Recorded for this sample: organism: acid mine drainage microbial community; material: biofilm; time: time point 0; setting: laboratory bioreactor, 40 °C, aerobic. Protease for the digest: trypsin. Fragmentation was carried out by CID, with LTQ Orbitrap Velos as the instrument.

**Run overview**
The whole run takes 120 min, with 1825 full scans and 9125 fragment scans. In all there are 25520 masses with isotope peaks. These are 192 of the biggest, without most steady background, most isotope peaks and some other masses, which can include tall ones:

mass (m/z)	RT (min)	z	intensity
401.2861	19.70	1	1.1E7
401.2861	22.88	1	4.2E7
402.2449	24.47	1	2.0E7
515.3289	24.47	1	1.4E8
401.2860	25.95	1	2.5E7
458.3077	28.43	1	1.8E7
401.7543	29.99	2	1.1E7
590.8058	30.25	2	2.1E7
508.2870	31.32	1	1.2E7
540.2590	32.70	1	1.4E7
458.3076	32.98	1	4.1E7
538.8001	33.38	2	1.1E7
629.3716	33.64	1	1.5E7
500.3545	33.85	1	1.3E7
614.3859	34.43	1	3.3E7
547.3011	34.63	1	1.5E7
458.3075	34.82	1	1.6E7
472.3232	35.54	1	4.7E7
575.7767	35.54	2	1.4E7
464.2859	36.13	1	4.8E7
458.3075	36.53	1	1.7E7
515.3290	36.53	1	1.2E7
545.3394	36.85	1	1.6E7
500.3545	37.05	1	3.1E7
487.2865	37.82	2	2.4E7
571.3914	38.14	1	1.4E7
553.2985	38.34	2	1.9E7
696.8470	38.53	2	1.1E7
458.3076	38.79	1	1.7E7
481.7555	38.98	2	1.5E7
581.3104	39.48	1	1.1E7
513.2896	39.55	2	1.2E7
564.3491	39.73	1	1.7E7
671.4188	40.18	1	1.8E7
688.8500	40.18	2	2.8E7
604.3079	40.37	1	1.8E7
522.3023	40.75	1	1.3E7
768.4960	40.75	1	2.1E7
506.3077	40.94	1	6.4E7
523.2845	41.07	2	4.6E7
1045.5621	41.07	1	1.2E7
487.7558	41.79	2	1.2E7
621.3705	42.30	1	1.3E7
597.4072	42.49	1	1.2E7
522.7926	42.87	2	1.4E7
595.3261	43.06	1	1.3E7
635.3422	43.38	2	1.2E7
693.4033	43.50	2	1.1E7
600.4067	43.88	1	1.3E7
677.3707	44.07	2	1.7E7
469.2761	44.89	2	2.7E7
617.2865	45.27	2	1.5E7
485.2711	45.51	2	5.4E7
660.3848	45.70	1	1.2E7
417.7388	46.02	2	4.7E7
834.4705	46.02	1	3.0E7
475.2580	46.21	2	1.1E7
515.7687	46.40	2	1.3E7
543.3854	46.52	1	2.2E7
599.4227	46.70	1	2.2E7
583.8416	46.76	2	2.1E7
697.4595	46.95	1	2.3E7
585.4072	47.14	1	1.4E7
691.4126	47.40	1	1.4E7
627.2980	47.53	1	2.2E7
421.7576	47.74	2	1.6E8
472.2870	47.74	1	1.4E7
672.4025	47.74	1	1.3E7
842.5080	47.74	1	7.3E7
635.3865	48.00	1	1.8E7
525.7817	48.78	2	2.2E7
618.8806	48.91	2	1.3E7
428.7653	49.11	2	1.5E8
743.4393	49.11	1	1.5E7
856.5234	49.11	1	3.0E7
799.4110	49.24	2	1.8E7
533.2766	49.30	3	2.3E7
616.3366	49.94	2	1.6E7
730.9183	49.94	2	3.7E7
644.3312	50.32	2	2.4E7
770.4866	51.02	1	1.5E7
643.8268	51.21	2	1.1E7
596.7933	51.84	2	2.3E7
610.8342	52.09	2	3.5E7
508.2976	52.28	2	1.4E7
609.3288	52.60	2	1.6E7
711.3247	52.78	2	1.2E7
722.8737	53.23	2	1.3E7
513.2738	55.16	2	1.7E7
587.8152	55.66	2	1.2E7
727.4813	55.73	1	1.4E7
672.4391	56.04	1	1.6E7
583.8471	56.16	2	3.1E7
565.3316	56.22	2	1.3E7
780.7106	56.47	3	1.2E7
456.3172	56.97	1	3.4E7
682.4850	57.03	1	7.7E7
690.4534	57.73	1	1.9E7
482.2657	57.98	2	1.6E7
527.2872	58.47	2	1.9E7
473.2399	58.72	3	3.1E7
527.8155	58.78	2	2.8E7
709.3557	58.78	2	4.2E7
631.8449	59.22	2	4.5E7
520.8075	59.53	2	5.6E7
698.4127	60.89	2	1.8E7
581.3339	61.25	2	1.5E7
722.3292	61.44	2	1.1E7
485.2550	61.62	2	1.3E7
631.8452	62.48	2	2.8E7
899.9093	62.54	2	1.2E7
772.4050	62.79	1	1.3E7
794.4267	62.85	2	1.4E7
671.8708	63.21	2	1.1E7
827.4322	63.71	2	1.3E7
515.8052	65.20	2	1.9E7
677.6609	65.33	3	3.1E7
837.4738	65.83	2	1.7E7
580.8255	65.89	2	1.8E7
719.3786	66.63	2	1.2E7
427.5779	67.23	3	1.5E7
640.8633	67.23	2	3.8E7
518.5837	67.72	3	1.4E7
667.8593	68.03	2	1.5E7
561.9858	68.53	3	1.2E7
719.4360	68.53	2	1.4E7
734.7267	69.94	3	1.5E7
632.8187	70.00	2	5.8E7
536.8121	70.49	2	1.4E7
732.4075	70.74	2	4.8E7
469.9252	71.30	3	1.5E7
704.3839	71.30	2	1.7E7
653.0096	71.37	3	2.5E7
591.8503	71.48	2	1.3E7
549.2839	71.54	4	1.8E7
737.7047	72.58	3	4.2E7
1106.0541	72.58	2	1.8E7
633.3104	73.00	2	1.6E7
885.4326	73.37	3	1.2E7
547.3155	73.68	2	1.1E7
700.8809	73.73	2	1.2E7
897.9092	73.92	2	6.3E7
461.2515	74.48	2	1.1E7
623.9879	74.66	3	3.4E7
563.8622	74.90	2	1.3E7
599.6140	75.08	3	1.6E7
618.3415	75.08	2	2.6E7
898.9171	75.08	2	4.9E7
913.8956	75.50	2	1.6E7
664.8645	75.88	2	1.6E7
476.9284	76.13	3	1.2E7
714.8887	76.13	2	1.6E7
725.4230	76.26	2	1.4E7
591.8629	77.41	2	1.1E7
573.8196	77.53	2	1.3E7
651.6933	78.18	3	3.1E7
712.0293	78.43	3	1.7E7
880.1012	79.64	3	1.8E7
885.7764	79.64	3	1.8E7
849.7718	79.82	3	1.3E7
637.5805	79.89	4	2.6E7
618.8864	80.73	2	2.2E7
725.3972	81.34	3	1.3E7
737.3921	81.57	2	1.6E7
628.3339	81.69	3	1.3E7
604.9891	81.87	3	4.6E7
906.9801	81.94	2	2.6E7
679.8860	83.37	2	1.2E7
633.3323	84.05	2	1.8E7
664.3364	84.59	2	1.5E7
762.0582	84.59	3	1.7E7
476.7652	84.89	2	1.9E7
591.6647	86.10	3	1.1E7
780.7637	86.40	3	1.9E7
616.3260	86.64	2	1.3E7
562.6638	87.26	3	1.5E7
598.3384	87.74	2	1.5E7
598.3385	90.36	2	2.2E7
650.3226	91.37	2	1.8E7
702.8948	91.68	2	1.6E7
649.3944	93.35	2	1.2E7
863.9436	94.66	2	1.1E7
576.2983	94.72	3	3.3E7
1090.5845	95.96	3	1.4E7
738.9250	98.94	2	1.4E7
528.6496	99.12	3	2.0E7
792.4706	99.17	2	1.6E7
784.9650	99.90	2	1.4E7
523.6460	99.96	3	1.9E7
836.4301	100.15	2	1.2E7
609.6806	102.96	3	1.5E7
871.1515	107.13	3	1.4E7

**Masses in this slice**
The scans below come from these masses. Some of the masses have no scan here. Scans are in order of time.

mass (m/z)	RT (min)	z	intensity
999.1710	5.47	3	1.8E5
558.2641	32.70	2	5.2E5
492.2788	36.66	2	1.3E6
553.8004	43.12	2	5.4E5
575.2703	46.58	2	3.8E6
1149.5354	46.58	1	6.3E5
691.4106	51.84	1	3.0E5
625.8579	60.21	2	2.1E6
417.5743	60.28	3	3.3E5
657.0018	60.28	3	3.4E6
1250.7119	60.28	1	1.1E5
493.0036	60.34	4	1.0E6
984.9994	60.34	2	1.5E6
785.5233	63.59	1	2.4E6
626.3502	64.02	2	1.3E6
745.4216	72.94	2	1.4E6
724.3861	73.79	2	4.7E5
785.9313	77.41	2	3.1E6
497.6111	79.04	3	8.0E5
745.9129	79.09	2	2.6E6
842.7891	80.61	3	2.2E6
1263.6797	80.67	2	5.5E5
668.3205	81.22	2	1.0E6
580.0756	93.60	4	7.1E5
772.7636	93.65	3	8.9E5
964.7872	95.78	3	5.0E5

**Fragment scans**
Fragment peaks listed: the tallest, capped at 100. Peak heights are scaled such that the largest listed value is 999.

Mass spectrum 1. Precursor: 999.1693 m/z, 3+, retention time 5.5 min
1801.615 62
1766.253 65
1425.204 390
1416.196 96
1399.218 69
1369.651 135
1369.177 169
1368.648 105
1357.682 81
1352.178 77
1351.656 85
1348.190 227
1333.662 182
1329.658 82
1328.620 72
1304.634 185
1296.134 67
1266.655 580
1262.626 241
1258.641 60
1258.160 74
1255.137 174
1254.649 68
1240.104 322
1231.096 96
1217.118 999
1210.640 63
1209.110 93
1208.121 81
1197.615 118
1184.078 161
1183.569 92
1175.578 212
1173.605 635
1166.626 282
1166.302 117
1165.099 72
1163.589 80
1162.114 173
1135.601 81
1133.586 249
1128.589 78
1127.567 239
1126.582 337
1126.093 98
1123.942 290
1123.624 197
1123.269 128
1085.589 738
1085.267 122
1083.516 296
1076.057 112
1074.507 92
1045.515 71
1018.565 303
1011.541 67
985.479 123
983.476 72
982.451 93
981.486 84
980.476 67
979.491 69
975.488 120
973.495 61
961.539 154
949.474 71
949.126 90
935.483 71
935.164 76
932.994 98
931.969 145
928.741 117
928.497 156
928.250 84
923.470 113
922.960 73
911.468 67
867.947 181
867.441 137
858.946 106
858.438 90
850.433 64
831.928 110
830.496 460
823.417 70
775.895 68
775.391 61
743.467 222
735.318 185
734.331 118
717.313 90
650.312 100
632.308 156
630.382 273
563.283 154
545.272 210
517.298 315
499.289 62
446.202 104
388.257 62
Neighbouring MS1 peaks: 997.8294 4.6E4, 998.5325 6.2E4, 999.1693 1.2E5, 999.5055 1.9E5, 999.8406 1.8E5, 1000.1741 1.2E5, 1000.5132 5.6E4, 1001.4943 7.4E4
Peaks accounted for: 388.257 is y3; 446.202 is b5-H2O; 499.289 is y4-H2O; 517.298 is y4; 545.272 is b6-H2O; 563.283 is b6; 630.382 is y5; 632.308 is b7-H2O; 650.312 is b7; 743.467 is y6; 775.391 is b15^2+; 775.895 is b15^2+ iso1; 823.417 is b16-NH3^2+; 830.496 is y7; 831.928 is b16^2+; 858.438 is b17-H2O^2+; 858.946 is b17-H2O^2+ iso1; 867.441 is b17^2+; 867.947 is b17^2+ iso1; 922.960 is b18-H2O^2+; 923.470 is b18-H2O^2+ iso1; 931.969 is b18^2+; 961.539 is y8; 973.495 is y17^2+; 975.488 is b10-H2O; 980.476 is b19-H2O^2+; 1018.565 is y9; 1074.507 is b21-H2O^2+; 1083.516 is b21^2+; 1133.586 is y10; 1165.099 is y21-NH3^2+; 1173.605 is y21^2+; 1183.569 is b23^2+; 1184.078 is b23^2+ iso1; 1208.121 is y22-H2O^2+; 1217.118 is y22^2+; 1231.096 is b24-H2O^2+; 1240.104 is b24^2+; 1262.626 is y11; 1266.655 is y23^2+; 1296.134 is b25-NH3^2+; 1304.634 is b25^2+; 1333.662 is y12; 1348.190 is y24^2+; 1368.648 is b26^2+; 1416.196 is b27-H2O^2+; 1425.204 is b27^2+
Putative IDs:
- AGATYVSPFVGRLDDIAEDGMSLIEQIK 99%

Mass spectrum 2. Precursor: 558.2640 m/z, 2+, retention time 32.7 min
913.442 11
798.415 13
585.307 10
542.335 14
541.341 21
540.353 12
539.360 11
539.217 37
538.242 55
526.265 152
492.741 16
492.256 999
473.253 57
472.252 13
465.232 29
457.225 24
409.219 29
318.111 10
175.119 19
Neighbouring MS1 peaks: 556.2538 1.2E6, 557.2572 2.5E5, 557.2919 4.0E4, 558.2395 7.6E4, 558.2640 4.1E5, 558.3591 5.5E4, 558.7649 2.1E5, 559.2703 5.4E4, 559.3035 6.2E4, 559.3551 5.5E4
Peaks accounted for: 318.111 is b3; 457.225 is y7^2+; 492.741 is y8^2+; 526.265 is p-CH4SO^2+; 585.307 is y4; 798.415 is y6; 913.442 is y7
Putative IDs:
- MADNVM[Oxidation]KYK 90%

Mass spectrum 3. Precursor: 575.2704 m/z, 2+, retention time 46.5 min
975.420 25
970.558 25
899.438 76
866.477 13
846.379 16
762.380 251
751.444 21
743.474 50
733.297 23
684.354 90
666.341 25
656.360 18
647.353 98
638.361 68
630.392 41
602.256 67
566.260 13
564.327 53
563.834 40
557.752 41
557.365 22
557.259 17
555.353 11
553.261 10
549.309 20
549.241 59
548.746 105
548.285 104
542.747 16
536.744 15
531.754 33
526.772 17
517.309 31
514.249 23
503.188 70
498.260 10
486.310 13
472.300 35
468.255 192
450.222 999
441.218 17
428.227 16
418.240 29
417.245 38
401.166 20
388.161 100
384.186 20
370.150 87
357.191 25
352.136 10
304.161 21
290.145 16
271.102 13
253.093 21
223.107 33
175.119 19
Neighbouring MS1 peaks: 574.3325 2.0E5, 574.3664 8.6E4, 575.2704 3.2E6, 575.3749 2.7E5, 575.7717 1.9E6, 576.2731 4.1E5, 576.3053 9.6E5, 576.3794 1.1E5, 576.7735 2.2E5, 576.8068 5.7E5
Peaks accounted for: 175.119 is y1; 223.107 is a2; 253.093 is int HD; 304.161 is y2; 370.150 is b3-H2O; 388.161 is b3; 417.245 is y3; 441.218 is y7-H2O^2+; 450.222 is y7^2+; 503.188 is b4; 531.754 is y8^2+; 548.285 is y4; 566.260 is p-H2O^2+; 602.256 is b5; 647.353 is y5; 733.297 is b6; 762.380 is y6; 846.379 is b7; 899.438 is y7; 975.420 is b8
Putative IDs:
- SYHDVMLER 99%

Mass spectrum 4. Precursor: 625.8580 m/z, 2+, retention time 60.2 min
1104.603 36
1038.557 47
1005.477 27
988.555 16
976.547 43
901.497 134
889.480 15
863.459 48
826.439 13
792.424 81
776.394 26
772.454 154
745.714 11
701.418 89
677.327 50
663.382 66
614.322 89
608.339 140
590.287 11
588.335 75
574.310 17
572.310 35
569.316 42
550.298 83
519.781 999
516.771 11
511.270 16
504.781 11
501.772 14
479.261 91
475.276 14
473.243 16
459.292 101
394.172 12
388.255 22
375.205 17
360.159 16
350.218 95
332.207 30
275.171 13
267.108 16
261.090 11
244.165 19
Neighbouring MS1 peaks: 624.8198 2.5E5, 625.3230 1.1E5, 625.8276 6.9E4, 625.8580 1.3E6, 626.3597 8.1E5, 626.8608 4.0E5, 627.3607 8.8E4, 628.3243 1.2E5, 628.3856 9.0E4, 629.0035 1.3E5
Peaks accounted for: 267.108 is int HE; 275.171 is y2; 332.207 is b3-H2O; 350.218 is b3; 388.255 is y3; 459.292 is y4; 479.261 is b4; 511.270 is y9-NH3^2+; 519.781 is y9^2+; 550.298 is b5; 569.316 is y10^2+; 588.335 is y5; 663.382 is b6; 701.418 is y6; 772.454 is y7; 792.424 is b7; 863.459 is b8; 901.497 is y8; 976.547 is b9; 1038.557 is y9; 1104.603 is b10
Putative IDs:
- LVHEALEALQK 99%

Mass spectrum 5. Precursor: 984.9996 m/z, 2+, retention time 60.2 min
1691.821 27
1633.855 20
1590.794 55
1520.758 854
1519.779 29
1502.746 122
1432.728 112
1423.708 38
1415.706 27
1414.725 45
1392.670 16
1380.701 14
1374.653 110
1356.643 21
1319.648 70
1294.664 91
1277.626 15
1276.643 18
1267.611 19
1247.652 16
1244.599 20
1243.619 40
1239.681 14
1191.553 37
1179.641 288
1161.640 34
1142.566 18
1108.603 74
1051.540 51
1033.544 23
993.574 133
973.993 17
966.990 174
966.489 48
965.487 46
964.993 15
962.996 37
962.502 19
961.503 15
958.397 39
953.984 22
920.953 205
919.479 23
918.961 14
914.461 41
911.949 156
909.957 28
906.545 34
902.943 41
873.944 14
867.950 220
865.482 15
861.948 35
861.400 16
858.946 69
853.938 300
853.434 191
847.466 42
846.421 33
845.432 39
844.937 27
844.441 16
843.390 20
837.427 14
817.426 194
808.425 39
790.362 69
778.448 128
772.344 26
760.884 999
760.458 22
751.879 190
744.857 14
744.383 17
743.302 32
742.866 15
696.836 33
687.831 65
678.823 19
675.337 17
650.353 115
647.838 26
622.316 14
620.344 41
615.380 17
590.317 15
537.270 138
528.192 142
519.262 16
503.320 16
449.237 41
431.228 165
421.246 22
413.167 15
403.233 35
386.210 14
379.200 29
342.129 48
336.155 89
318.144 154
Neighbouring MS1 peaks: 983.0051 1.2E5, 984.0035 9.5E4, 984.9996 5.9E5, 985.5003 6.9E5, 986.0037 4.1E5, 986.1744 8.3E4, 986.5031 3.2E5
Peaks accounted for: 318.144 is b3-H2O; 336.155 is b3; 342.129 is int PED; 379.200 is y3; 413.167 is int PEDA; 421.246 is a4; 431.228 is b4-H2O; 449.237 is b4; 519.262 is y5-H2O; 528.192 is int PEDAD; 537.270 is y5; 590.317 is y11^2+; 647.838 is y12^2+; 650.353 is y6; 675.337 is b6; 751.879 is b14-NH3^2+; 760.884 is y14^2+; 772.344 is b7-H2O; 778.448 is y7; 790.362 is b7; 808.425 is y15-H2O^2+; 817.426 is y15^2+; 837.427 is b16-H2O^2+; 843.390 is b8-H2O; 846.421 is b16^2+; 858.946 is y16-H2O^2+; 861.400 is b8; 867.950 is y16^2+; 902.943 is b17-H2O^2+; 906.545 is y8; 911.949 is b17^2+; 993.574 is y9; 1108.603 is y10; 1161.640 is y11-H2O; 1179.641 is y11; 1191.553 is b11; 1276.643 is y12-H2O; 1277.626 is y12-NH3; 1294.664 is y12; 1319.648 is b12; 1414.725 is b13-H2O; 1415.706 is b13-NH3; 1423.708 is y13; 1432.728 is b13; 1502.746 is b14-NH3; 1520.758 is y14; 1590.794 is b15; 1633.855 is y15
Putative IDs:
- SFTLPEDADSKKISATMK 99%

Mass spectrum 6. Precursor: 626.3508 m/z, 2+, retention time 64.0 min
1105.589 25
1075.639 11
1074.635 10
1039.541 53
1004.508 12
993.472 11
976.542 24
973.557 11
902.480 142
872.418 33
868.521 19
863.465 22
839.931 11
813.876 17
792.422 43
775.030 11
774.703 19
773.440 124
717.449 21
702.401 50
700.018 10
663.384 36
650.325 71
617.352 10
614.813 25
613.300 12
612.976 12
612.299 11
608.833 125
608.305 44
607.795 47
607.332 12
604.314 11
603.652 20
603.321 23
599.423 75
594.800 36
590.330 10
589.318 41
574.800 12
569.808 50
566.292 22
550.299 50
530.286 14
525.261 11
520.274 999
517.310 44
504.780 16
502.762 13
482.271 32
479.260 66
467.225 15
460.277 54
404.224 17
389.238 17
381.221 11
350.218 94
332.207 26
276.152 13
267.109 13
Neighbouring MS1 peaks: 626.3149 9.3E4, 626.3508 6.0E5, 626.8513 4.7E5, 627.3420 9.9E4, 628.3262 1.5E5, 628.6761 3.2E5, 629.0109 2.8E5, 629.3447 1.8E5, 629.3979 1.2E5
Relative to scan 4, the neutral mass is about 0.99 Da heavier. Shared peaks include that scan's b3, b4, b5, b6, b7, b8 and b9. Moved by the same mass: scan 4's b10 to 1105.589, y2 to 276.152, y3 to 389.238, y4 to 460.277, y5 to 589.318.
Peaks accounted for: 267.109 is int HE; 276.152 is y2; 332.207 is b3-H2O; 350.218 is b3; 389.238 is y3; 460.277 is y4; 479.260 is b4; 520.274 is y9^2+; 550.299 is b5; 569.808 is y10^2+; 589.318 is y5; 663.384 is b6; 702.401 is y6; 773.440 is y7; 792.422 is b7; 863.465 is b8; 902.480 is y8; 976.542 is b9; 1039.541 is y9; 1105.589 is b10
Putative IDs:
- LVHEALEALQ[Deamidated]K 99%

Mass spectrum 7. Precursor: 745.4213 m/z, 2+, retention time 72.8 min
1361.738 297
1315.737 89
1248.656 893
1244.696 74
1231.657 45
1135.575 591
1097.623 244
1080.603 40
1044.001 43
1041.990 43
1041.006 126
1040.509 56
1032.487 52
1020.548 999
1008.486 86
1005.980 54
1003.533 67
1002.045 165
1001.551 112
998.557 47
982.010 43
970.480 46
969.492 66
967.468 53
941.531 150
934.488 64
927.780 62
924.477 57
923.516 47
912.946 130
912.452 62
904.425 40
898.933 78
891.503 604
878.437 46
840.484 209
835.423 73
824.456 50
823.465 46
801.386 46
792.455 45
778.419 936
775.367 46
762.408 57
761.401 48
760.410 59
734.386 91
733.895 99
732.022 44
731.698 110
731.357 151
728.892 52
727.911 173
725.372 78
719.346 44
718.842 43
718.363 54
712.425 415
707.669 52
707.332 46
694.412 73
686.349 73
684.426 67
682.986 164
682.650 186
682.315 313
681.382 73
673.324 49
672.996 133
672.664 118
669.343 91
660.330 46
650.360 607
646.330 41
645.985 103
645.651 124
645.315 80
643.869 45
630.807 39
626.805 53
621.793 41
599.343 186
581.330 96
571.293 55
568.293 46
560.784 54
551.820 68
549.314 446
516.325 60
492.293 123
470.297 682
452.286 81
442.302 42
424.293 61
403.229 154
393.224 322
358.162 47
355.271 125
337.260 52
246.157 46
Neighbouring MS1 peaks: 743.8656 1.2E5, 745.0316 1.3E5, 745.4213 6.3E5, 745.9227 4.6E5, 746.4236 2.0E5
Peaks accounted for: 246.157 is y2; 337.260 is b3-H2O; 355.271 is b3; 358.162 is int LDE; 393.224 is y3; 442.302 is a4; 452.286 is b4-H2O; 470.297 is b4; 492.293 is y4; 549.314 is y5; 568.293 is y10^2+; 581.330 is b5-H2O; 599.343 is b5; 650.360 is y6; 681.382 is y12^2+; 684.426 is a6; 694.412 is b6-H2O; 712.425 is b6; 760.410 is y7-H2O; 761.401 is y7-NH3; 778.419 is y7; 823.465 is b7-NH3; 840.484 is b7; 891.503 is y8; 923.516 is b8-H2O; 941.531 is b8; 998.557 is b9; 1003.533 is y9-NH3; 1020.548 is y9; 1080.603 is b10-NH3; 1097.623 is b10; 1135.575 is y10; 1244.696 is b11; 1248.656 is y11; 1315.737 is b12; 1361.738 is y12
Putative IDs:
- KILDEIQTGVFAR 99%

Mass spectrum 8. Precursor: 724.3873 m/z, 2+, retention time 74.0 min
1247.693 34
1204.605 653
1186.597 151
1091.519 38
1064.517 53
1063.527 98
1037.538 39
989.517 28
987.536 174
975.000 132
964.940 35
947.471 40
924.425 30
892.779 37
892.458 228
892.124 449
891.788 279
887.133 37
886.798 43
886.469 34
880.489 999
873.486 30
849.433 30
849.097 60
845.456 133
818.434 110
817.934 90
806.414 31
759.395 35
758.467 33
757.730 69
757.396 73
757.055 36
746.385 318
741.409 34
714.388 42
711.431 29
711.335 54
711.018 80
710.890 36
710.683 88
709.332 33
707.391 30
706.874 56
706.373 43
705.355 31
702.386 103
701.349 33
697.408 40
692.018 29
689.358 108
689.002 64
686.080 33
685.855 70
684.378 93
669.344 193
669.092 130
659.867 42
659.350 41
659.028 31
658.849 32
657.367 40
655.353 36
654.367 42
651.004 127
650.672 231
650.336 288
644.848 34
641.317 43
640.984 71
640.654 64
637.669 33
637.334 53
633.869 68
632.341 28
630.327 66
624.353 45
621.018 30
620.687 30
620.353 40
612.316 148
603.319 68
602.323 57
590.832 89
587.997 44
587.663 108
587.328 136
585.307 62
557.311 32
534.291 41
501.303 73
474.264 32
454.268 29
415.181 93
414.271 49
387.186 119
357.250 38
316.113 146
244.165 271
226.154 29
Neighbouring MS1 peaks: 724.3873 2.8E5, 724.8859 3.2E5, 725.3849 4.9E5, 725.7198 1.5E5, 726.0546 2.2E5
Peaks accounted for: 226.154 is y2-H2O; 244.165 is y2; 357.250 is y3; 414.271 is y4; 454.268 is b5-H2O; 501.303 is y5; 585.307 is b6-H2O; 603.319 is b6; 630.327 is y13-H2O^2+; 632.341 is y6; 684.378 is b7-H2O; 689.358 is y7; 702.386 is b7; 746.385 is y8; 845.456 is y9; 947.471 is b10; 1063.527 is y11; 1091.519 is b12; 1186.597 is b13-H2O; 1204.605 is b13
Putative IDs:
- IGTLSMVGGMSGIPK 99%

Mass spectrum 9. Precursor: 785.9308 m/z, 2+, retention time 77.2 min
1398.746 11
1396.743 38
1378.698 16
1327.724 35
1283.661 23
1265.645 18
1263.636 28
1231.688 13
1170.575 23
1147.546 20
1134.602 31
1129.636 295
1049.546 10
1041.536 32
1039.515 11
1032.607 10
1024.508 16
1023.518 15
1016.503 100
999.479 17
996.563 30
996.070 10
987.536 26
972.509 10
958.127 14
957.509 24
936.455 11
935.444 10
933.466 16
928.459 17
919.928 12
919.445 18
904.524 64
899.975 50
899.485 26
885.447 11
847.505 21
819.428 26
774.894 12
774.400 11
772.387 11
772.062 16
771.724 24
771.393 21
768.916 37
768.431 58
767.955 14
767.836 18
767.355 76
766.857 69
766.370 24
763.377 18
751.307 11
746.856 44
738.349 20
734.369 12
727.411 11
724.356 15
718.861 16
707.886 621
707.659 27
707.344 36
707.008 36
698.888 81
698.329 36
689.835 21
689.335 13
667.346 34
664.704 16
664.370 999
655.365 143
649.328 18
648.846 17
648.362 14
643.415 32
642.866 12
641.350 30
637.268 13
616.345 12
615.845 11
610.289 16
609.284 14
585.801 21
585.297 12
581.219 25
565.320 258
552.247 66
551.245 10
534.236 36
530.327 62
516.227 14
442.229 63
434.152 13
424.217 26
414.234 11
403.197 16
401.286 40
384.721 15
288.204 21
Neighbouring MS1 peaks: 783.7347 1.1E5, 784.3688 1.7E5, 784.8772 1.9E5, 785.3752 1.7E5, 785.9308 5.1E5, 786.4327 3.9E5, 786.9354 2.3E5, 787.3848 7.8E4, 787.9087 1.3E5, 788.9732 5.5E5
Peaks accounted for: 288.204 is y2; 401.286 is y3; 414.234 is a5; 424.217 is b5-H2O; 442.229 is b5; 530.327 is y4; 565.320 is y10^2+; 615.845 is y11^2+; 616.345 is y11^2+ iso1; 643.415 is y5; 649.328 is b7-H2O; 655.365 is y12-H2O^2+; 664.370 is y12^2+; 667.346 is b7; 698.888 is y13-H2O^2+; 707.344 is b8-NH3; 707.886 is y13^2+; 724.356 is b8; 763.377 is b9-H2O; 847.505 is y7; 904.524 is y8; 928.459 is b10; 1023.518 is b11-H2O; 1024.508 is b11-NH3; 1041.536 is b11; 1129.636 is y10; 1170.575 is b12; 1265.645 is b13-H2O; 1283.661 is b13; 1327.724 is y12; 1396.743 is b14
Putative IDs:
- GVSPTPQGGFIEIIR 99%

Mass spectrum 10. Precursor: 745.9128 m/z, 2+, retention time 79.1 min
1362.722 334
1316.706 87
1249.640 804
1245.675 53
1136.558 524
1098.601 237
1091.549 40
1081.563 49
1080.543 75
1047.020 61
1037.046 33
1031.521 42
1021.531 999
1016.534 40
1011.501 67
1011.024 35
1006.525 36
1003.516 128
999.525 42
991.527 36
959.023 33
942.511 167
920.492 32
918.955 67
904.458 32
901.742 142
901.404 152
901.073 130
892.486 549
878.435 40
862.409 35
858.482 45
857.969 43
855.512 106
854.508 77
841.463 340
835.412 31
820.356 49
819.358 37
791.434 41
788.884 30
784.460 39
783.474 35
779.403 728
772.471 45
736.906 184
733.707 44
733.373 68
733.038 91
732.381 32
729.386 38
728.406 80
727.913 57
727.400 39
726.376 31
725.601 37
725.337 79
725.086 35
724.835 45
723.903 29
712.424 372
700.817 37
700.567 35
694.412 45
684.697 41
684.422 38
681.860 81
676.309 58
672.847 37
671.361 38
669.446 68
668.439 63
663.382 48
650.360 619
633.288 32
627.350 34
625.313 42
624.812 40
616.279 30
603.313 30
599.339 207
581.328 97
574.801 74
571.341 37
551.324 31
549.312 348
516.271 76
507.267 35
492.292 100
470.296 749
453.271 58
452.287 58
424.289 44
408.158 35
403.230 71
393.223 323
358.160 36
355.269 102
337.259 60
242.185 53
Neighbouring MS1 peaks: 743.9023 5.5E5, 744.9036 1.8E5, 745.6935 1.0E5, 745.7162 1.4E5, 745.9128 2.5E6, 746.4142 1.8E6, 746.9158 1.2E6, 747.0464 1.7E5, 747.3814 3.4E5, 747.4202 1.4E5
Against scan 7, this peptide measures about 0.98 Da heavier. The peaks in common include that scan's b3, b4, b5, b6, y3, y4, y5 and y6. Shifted by that mass: that scan's b7 to 841.463, b8 to 942.511, b9 to 999.525, b10 to 1098.601, b11 to 1245.675.
Peaks accounted for: 242.185 is b2; 337.259 is b3-H2O; 355.269 is b3; 358.160 is int LDE; 393.223 is y3; 452.287 is b4-H2O; 453.271 is b4-NH3; 470.296 is b4; 492.292 is y4; 549.312 is y5; 571.341 is a5; 581.328 is b5-H2O; 599.339 is b5; 650.360 is y6; 681.860 is y12^2+; 684.422 is a6; 694.412 is b6-H2O; 712.424 is b6; 736.906 is p-H2O^2+; 779.403 is y7; 841.463 is b7; 892.486 is y8; 942.511 is b8; 999.525 is b9; 1003.516 is y9-H2O; 1021.531 is y9; 1098.601 is b10; 1136.558 is y10; 1245.675 is b11; 1249.640 is y11; 1316.706 is b12; 1362.722 is y12
Putative IDs:
- KILDEIQ[Deamidated]TGVFAR 99%

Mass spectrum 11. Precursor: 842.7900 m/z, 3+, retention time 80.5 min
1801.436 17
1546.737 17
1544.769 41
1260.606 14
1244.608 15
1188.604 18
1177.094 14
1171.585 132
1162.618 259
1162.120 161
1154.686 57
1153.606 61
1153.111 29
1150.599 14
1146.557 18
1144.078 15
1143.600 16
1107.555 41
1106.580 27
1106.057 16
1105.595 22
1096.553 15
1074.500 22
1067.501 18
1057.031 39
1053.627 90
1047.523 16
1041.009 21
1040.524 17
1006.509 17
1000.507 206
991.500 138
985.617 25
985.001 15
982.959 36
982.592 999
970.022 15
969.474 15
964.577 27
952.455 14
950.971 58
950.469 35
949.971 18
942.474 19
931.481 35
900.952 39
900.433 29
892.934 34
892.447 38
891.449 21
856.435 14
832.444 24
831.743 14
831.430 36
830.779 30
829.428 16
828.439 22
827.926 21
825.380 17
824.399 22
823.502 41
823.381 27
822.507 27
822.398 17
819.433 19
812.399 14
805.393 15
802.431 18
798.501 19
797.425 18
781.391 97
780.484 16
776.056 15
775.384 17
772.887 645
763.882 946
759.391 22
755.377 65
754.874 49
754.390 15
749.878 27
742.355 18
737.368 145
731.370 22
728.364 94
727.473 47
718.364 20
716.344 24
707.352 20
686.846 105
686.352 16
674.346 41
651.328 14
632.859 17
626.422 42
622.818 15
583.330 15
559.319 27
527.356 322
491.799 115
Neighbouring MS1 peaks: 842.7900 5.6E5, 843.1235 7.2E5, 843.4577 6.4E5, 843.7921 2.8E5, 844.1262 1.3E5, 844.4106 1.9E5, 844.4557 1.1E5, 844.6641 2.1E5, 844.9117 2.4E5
Peaks accounted for: 491.799 is y10^2+; 527.356 is y5; 622.818 is b11^2+; 626.422 is y6; 632.859 is y14-H2O^2+; 651.328 is b12^2+; 686.846 is b13^2+; 727.473 is y7; 728.364 is b14-H2O^2+; 737.368 is b14^2+; 763.882 is b15-H2O^2+; 772.887 is b15^2+; 798.501 is y8; 812.399 is b16-H2O^2+; 891.449 is b18-H2O^2+; 950.971 is b19^2+; 964.577 is y10-H2O; 982.592 is y10; 991.500 is b20-H2O^2+; 1000.507 is b20^2+; 1040.524 is b21-NH3^2+; 1053.627 is y11; 1153.111 is b23-H2O^2+; 1153.606 is b23-NH3^2+; 1154.686 is y12; 1162.120 is b23^2+; 1162.618 is b23^2+ iso1; 1244.608 is b11; 1544.769 is b15
Putative IDs:
- EFNLRGEEVLGGATAPSATVPLIGK 99%

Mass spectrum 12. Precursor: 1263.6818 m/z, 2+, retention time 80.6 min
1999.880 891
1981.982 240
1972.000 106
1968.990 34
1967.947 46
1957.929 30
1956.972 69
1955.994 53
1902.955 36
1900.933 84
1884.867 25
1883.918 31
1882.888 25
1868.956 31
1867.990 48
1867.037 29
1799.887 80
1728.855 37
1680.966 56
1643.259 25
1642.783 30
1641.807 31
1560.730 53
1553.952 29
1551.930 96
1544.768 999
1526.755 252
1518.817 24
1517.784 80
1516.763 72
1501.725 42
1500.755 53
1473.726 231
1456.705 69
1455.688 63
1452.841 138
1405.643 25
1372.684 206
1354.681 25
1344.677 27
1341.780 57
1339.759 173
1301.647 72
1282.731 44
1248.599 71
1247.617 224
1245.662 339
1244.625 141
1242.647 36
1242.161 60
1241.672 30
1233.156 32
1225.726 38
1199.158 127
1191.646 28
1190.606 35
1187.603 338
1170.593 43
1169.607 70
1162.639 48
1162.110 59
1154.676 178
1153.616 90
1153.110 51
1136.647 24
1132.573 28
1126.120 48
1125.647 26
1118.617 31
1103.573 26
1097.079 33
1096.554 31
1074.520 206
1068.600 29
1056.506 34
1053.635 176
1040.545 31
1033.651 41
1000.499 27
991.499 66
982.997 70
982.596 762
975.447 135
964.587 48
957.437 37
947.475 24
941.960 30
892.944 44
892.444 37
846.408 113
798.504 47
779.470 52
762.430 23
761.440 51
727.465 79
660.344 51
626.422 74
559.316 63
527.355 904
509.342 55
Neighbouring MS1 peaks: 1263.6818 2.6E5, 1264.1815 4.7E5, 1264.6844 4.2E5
Same neutral mass as scan 11, at another charge and at about the same time. Recurring here: scan 11's b23^2+, y5, y6, y7, y8, y10, y11 and y12.
Peaks accounted for: 527.355 is y5; 626.422 is y6; 660.344 is b5; 727.465 is y7; 798.504 is y8; 846.408 is b7; 941.960 is b19-H2O^2+; 957.437 is b8-H2O; 964.587 is y10-H2O; 975.447 is b8; 982.596 is y10; 991.499 is b20-H2O^2+; 1000.499 is b20^2+; 1053.635 is y11; 1056.506 is b9-H2O; 1068.600 is y22^2+; 1074.520 is b9; 1096.554 is b22-H2O^2+; 1153.110 is b23-H2O^2+; 1153.616 is b23-NH3^2+; 1154.676 is y12; 1162.110 is b23^2+; 1169.607 is b10-H2O; 1170.593 is b10-NH3; 1187.603 is b10; 1199.158 is y24^2+; 1225.726 is y13; 1244.625 is b11; 1282.731 is y14; 1301.647 is b12; 1339.759 is y15; 1354.681 is b13-H2O; 1372.684 is b13; 1452.841 is y16; 1456.705 is b14-NH3; 1473.726 is b14; 1516.763 is a15; 1526.755 is b15-H2O; 1544.768 is b15; 1551.930 is y17; 1641.807 is b16; 1680.966 is y18; 1728.855 is b17; 1799.887 is b18; 1867.037 is y20; 1883.918 is b19-NH3; 1900.933 is b19; 1981.982 is b20-H2O
Putative IDs:
- EFNLRGEEVLGGATAPSATVPLIGK 99%

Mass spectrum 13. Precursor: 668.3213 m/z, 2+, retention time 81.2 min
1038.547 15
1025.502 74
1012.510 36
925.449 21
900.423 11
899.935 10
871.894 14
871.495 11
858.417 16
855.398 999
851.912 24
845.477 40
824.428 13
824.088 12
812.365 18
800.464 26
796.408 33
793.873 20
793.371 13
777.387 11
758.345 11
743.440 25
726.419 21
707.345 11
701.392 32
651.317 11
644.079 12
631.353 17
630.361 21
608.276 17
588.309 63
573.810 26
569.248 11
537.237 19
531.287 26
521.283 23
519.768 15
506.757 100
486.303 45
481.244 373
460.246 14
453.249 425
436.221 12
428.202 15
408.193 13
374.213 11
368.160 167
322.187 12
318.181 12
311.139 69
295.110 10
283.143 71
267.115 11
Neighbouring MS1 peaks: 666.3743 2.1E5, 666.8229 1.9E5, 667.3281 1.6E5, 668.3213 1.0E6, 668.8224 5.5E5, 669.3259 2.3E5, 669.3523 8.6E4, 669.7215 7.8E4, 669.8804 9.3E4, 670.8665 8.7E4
Peaks accounted for: 283.143 is a2; 311.139 is b2; 318.181 is int FGI; 322.187 is y2; 368.160 is b3; 428.202 is y7^2+; 453.249 is a4; 481.244 is b4; 758.345 is y6; 855.398 is y7; 1025.502 is y9
Putative IDs:
- YFGIPSGYEFR 98%

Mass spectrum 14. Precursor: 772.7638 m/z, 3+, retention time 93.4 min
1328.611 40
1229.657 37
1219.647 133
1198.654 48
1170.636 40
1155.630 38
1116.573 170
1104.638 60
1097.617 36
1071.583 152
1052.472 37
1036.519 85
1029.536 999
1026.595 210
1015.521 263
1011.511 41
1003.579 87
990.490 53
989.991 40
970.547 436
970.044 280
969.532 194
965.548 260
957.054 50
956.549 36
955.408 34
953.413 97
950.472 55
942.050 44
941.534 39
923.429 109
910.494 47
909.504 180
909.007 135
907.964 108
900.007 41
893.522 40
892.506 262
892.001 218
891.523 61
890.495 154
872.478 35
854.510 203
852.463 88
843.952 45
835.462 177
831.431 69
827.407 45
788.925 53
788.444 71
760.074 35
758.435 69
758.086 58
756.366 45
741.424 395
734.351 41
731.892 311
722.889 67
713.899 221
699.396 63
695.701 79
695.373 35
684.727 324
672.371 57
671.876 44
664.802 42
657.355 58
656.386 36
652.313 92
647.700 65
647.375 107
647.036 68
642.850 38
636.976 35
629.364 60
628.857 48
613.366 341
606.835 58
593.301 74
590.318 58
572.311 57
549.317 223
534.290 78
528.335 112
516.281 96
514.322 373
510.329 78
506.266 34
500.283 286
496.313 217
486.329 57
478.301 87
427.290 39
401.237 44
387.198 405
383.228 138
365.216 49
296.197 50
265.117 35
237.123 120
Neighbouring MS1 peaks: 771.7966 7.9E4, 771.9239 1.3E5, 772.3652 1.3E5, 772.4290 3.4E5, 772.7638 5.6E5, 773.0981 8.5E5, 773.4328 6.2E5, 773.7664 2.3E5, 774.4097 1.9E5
Peaks accounted for: 237.123 is a2; 265.117 is b2; 387.198 is y3; 500.283 is y4; 516.281 is b5-H2O; 534.290 is b5; 549.317 is y9^2+; 606.835 is y10^2+; 613.366 is y5; 629.364 is b6-H2O; 647.036 is y17^3+; 647.375 is b6; 657.355 is y11^2+; 684.727 is y18^3+; 713.899 is y12^2+; 722.889 is b13-H2O^2+; 731.892 is b13^2+; 741.424 is y6; 758.435 is b7-NH3; 788.444 is b14^2+; 835.462 is y14^2+; 843.952 is b15-NH3^2+; 852.463 is b15^2+; 854.510 is y7; 872.478 is b8-H2O; 890.495 is b8; 892.001 is y15^2+; 892.506 is y15^2+ iso1; 900.007 is b16-H2O^2+; 909.007 is b16^2+; 909.504 is b16^2+ iso1; 941.534 is y16^2+; 956.549 is b17-H2O^2+; 957.054 is b17-H2O^2+ iso1; 965.548 is b17^2+; 969.532 is y8; 970.044 is y17^2+; 970.547 is y17^2+ iso1; 1003.579 is b9; 1026.595 is y18^2+; 1071.583 is b19^2+; 1097.617 is y9; 1104.638 is b10; 1219.647 is b11
Putative IDs:
- TYLGVLKDITDKN[Deamidated]IQLIPDR 99%

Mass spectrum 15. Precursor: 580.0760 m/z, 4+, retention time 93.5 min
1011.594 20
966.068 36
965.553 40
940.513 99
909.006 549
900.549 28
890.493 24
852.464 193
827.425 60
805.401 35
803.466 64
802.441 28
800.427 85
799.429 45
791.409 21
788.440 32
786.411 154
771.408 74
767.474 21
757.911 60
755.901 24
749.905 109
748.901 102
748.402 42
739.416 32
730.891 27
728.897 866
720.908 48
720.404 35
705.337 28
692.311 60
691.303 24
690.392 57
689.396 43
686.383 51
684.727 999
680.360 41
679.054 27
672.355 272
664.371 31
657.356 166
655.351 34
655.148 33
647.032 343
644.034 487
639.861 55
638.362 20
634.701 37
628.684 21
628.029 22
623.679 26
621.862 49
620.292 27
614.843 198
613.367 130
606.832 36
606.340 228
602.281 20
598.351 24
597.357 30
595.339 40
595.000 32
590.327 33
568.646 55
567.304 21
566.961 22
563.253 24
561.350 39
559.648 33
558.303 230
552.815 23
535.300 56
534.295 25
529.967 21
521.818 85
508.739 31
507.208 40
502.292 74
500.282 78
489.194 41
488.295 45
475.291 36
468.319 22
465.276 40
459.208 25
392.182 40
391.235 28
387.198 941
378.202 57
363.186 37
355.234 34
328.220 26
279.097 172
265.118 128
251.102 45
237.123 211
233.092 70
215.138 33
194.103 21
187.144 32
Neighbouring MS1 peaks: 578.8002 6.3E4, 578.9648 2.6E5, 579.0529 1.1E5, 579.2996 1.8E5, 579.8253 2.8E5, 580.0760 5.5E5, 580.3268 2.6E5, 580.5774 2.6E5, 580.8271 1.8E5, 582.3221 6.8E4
Peaks accounted for: 187.144 is int IT-CO; 194.103 is y3^2+; 215.138 is int IT; 237.123 is a2; 265.118 is b2; 355.234 is int IQL; 378.202 is b3; 387.198 is y3; 468.319 is int IQLI; 500.282 is y4; 502.292 is b9^2+; 534.295 is b5; 535.300 is b5 iso1; 552.815 is b10^2+; 568.646 is b15^3+; 595.000 is y15^3+; 595.339 is y15^3+ iso1; 606.340 is b16^3+; 606.832 is y10^2+; 613.367 is y5; 628.029 is y16^3+; 644.034 is b17^3+; 647.032 is y17^3+; 657.356 is y11^2+; 684.727 is y18^3+; 771.408 is y13^2+; 788.440 is b14^2+; 852.464 is b15^2+; 890.493 is b8; 909.006 is b16^2+; 965.553 is b17^2+
Putative IDs:
- TYLGVLKDITDKN[Deamidated]IQLIPDR selected as M+1 70%
- TYLGVLKDITDKNIQ[Deamidated]LIPDR selected as M+1 5%
- another sequence or form 25%

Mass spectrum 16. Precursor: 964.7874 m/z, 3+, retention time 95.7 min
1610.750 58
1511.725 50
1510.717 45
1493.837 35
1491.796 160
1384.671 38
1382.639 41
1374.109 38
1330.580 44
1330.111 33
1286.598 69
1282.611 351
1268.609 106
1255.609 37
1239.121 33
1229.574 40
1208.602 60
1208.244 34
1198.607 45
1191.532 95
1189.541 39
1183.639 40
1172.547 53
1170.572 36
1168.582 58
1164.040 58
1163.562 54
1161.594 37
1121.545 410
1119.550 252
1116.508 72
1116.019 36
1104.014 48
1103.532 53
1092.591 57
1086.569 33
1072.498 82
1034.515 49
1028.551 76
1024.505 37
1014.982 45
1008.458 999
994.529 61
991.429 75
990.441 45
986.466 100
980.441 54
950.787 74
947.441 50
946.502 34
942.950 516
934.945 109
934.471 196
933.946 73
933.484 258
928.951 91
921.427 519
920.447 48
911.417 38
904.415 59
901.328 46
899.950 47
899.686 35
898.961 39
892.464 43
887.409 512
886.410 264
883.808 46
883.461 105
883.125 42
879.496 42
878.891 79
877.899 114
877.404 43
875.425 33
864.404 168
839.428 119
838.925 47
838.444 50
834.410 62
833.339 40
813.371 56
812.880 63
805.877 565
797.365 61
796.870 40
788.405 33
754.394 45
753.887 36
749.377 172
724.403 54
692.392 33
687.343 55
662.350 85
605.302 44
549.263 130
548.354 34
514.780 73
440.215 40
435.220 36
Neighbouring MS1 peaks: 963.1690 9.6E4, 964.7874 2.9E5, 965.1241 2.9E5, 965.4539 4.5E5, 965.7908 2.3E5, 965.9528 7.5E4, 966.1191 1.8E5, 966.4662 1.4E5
Peaks accounted for: 435.220 is y4; 549.263 is y5; 662.350 is y6; 687.343 is b6; 749.377 is y7; 796.870 is y15-H2O^2+; 797.365 is y15-NH3^2+; 805.877 is y15^2+; 812.880 is b14^2+; 834.410 is b7; 864.404 is y8; 877.404 is b15-H2O^2+; 877.899 is b15-NH3^2+; 878.891 is y16-NH3^2+; 886.410 is b15^2+; 887.409 is y16^2+; 904.415 is y9-NH3; 921.427 is y9; 933.484 is b8; 933.946 is b16-H2O^2+; 942.950 is b16^2+; 980.441 is y18^2+; 986.466 is b17^2+; 990.441 is y10-H2O; 991.429 is y10-NH3; 1008.458 is y10; 1014.982 is b18^2+; 1072.498 is b19^2+; 1116.019 is b20^2+; 1119.550 is b10; 1121.545 is y11; 1163.562 is b21-H2O^2+; 1164.040 is b21-NH3^2+; 1172.547 is b21^2+; 1189.541 is y22^2+; 1229.574 is b22^2+; 1268.609 is y12; 1282.611 is b11; 1286.598 is b23^2+; 1330.111 is b24^2+; 1382.639 is y13; 1510.717 is b13; 1511.725 is b13 iso1; 1610.750 is y15
Putative IDs:
- SKWLGDFVGEYPMNFISGDSINNSSK 99%

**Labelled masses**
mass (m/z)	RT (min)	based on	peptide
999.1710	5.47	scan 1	AGATYVSPFVGRLDDIAEDGMSLIEQIK
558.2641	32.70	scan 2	MADNVM[Oxidation]KYK
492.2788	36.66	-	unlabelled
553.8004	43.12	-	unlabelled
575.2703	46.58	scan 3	SYHDVMLER
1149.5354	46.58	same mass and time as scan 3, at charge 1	SYHDVMLER
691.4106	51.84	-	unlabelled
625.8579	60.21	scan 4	LVHEALEALQK
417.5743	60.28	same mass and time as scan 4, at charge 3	LVHEALEALQK
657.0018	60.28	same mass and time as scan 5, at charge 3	SFTLPEDADSKKISATMK
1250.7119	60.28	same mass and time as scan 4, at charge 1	LVHEALEALQK
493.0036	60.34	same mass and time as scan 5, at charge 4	SFTLPEDADSKKISATMK
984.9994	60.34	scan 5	SFTLPEDADSKKISATMK
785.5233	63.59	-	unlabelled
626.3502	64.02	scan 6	LVHEALEALQ[Deamidated]K
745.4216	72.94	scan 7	KILDEIQTGVFAR
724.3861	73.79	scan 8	IGTLSMVGGMSGIPK
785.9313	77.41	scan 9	GVSPTPQGGFIEIIR
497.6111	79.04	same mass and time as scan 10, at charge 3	KILDEIQ[Deamidated]TGVFAR
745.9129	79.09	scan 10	KILDEIQ[Deamidated]TGVFAR
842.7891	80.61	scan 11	EFNLRGEEVLGGATAPSATVPLIGK
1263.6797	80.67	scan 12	EFNLRGEEVLGGATAPSATVPLIGK
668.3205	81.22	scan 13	YFGIPSGYEFR
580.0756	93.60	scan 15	TYLGVLKDITDKN[Deamidated]IQLIPDR selected as M+1 (uncertain)
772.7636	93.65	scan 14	TYLGVLKDITDKN[Deamidated]IQLIPDR
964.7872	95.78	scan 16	SKWLGDFVGEYPMNFISGDSINNSSK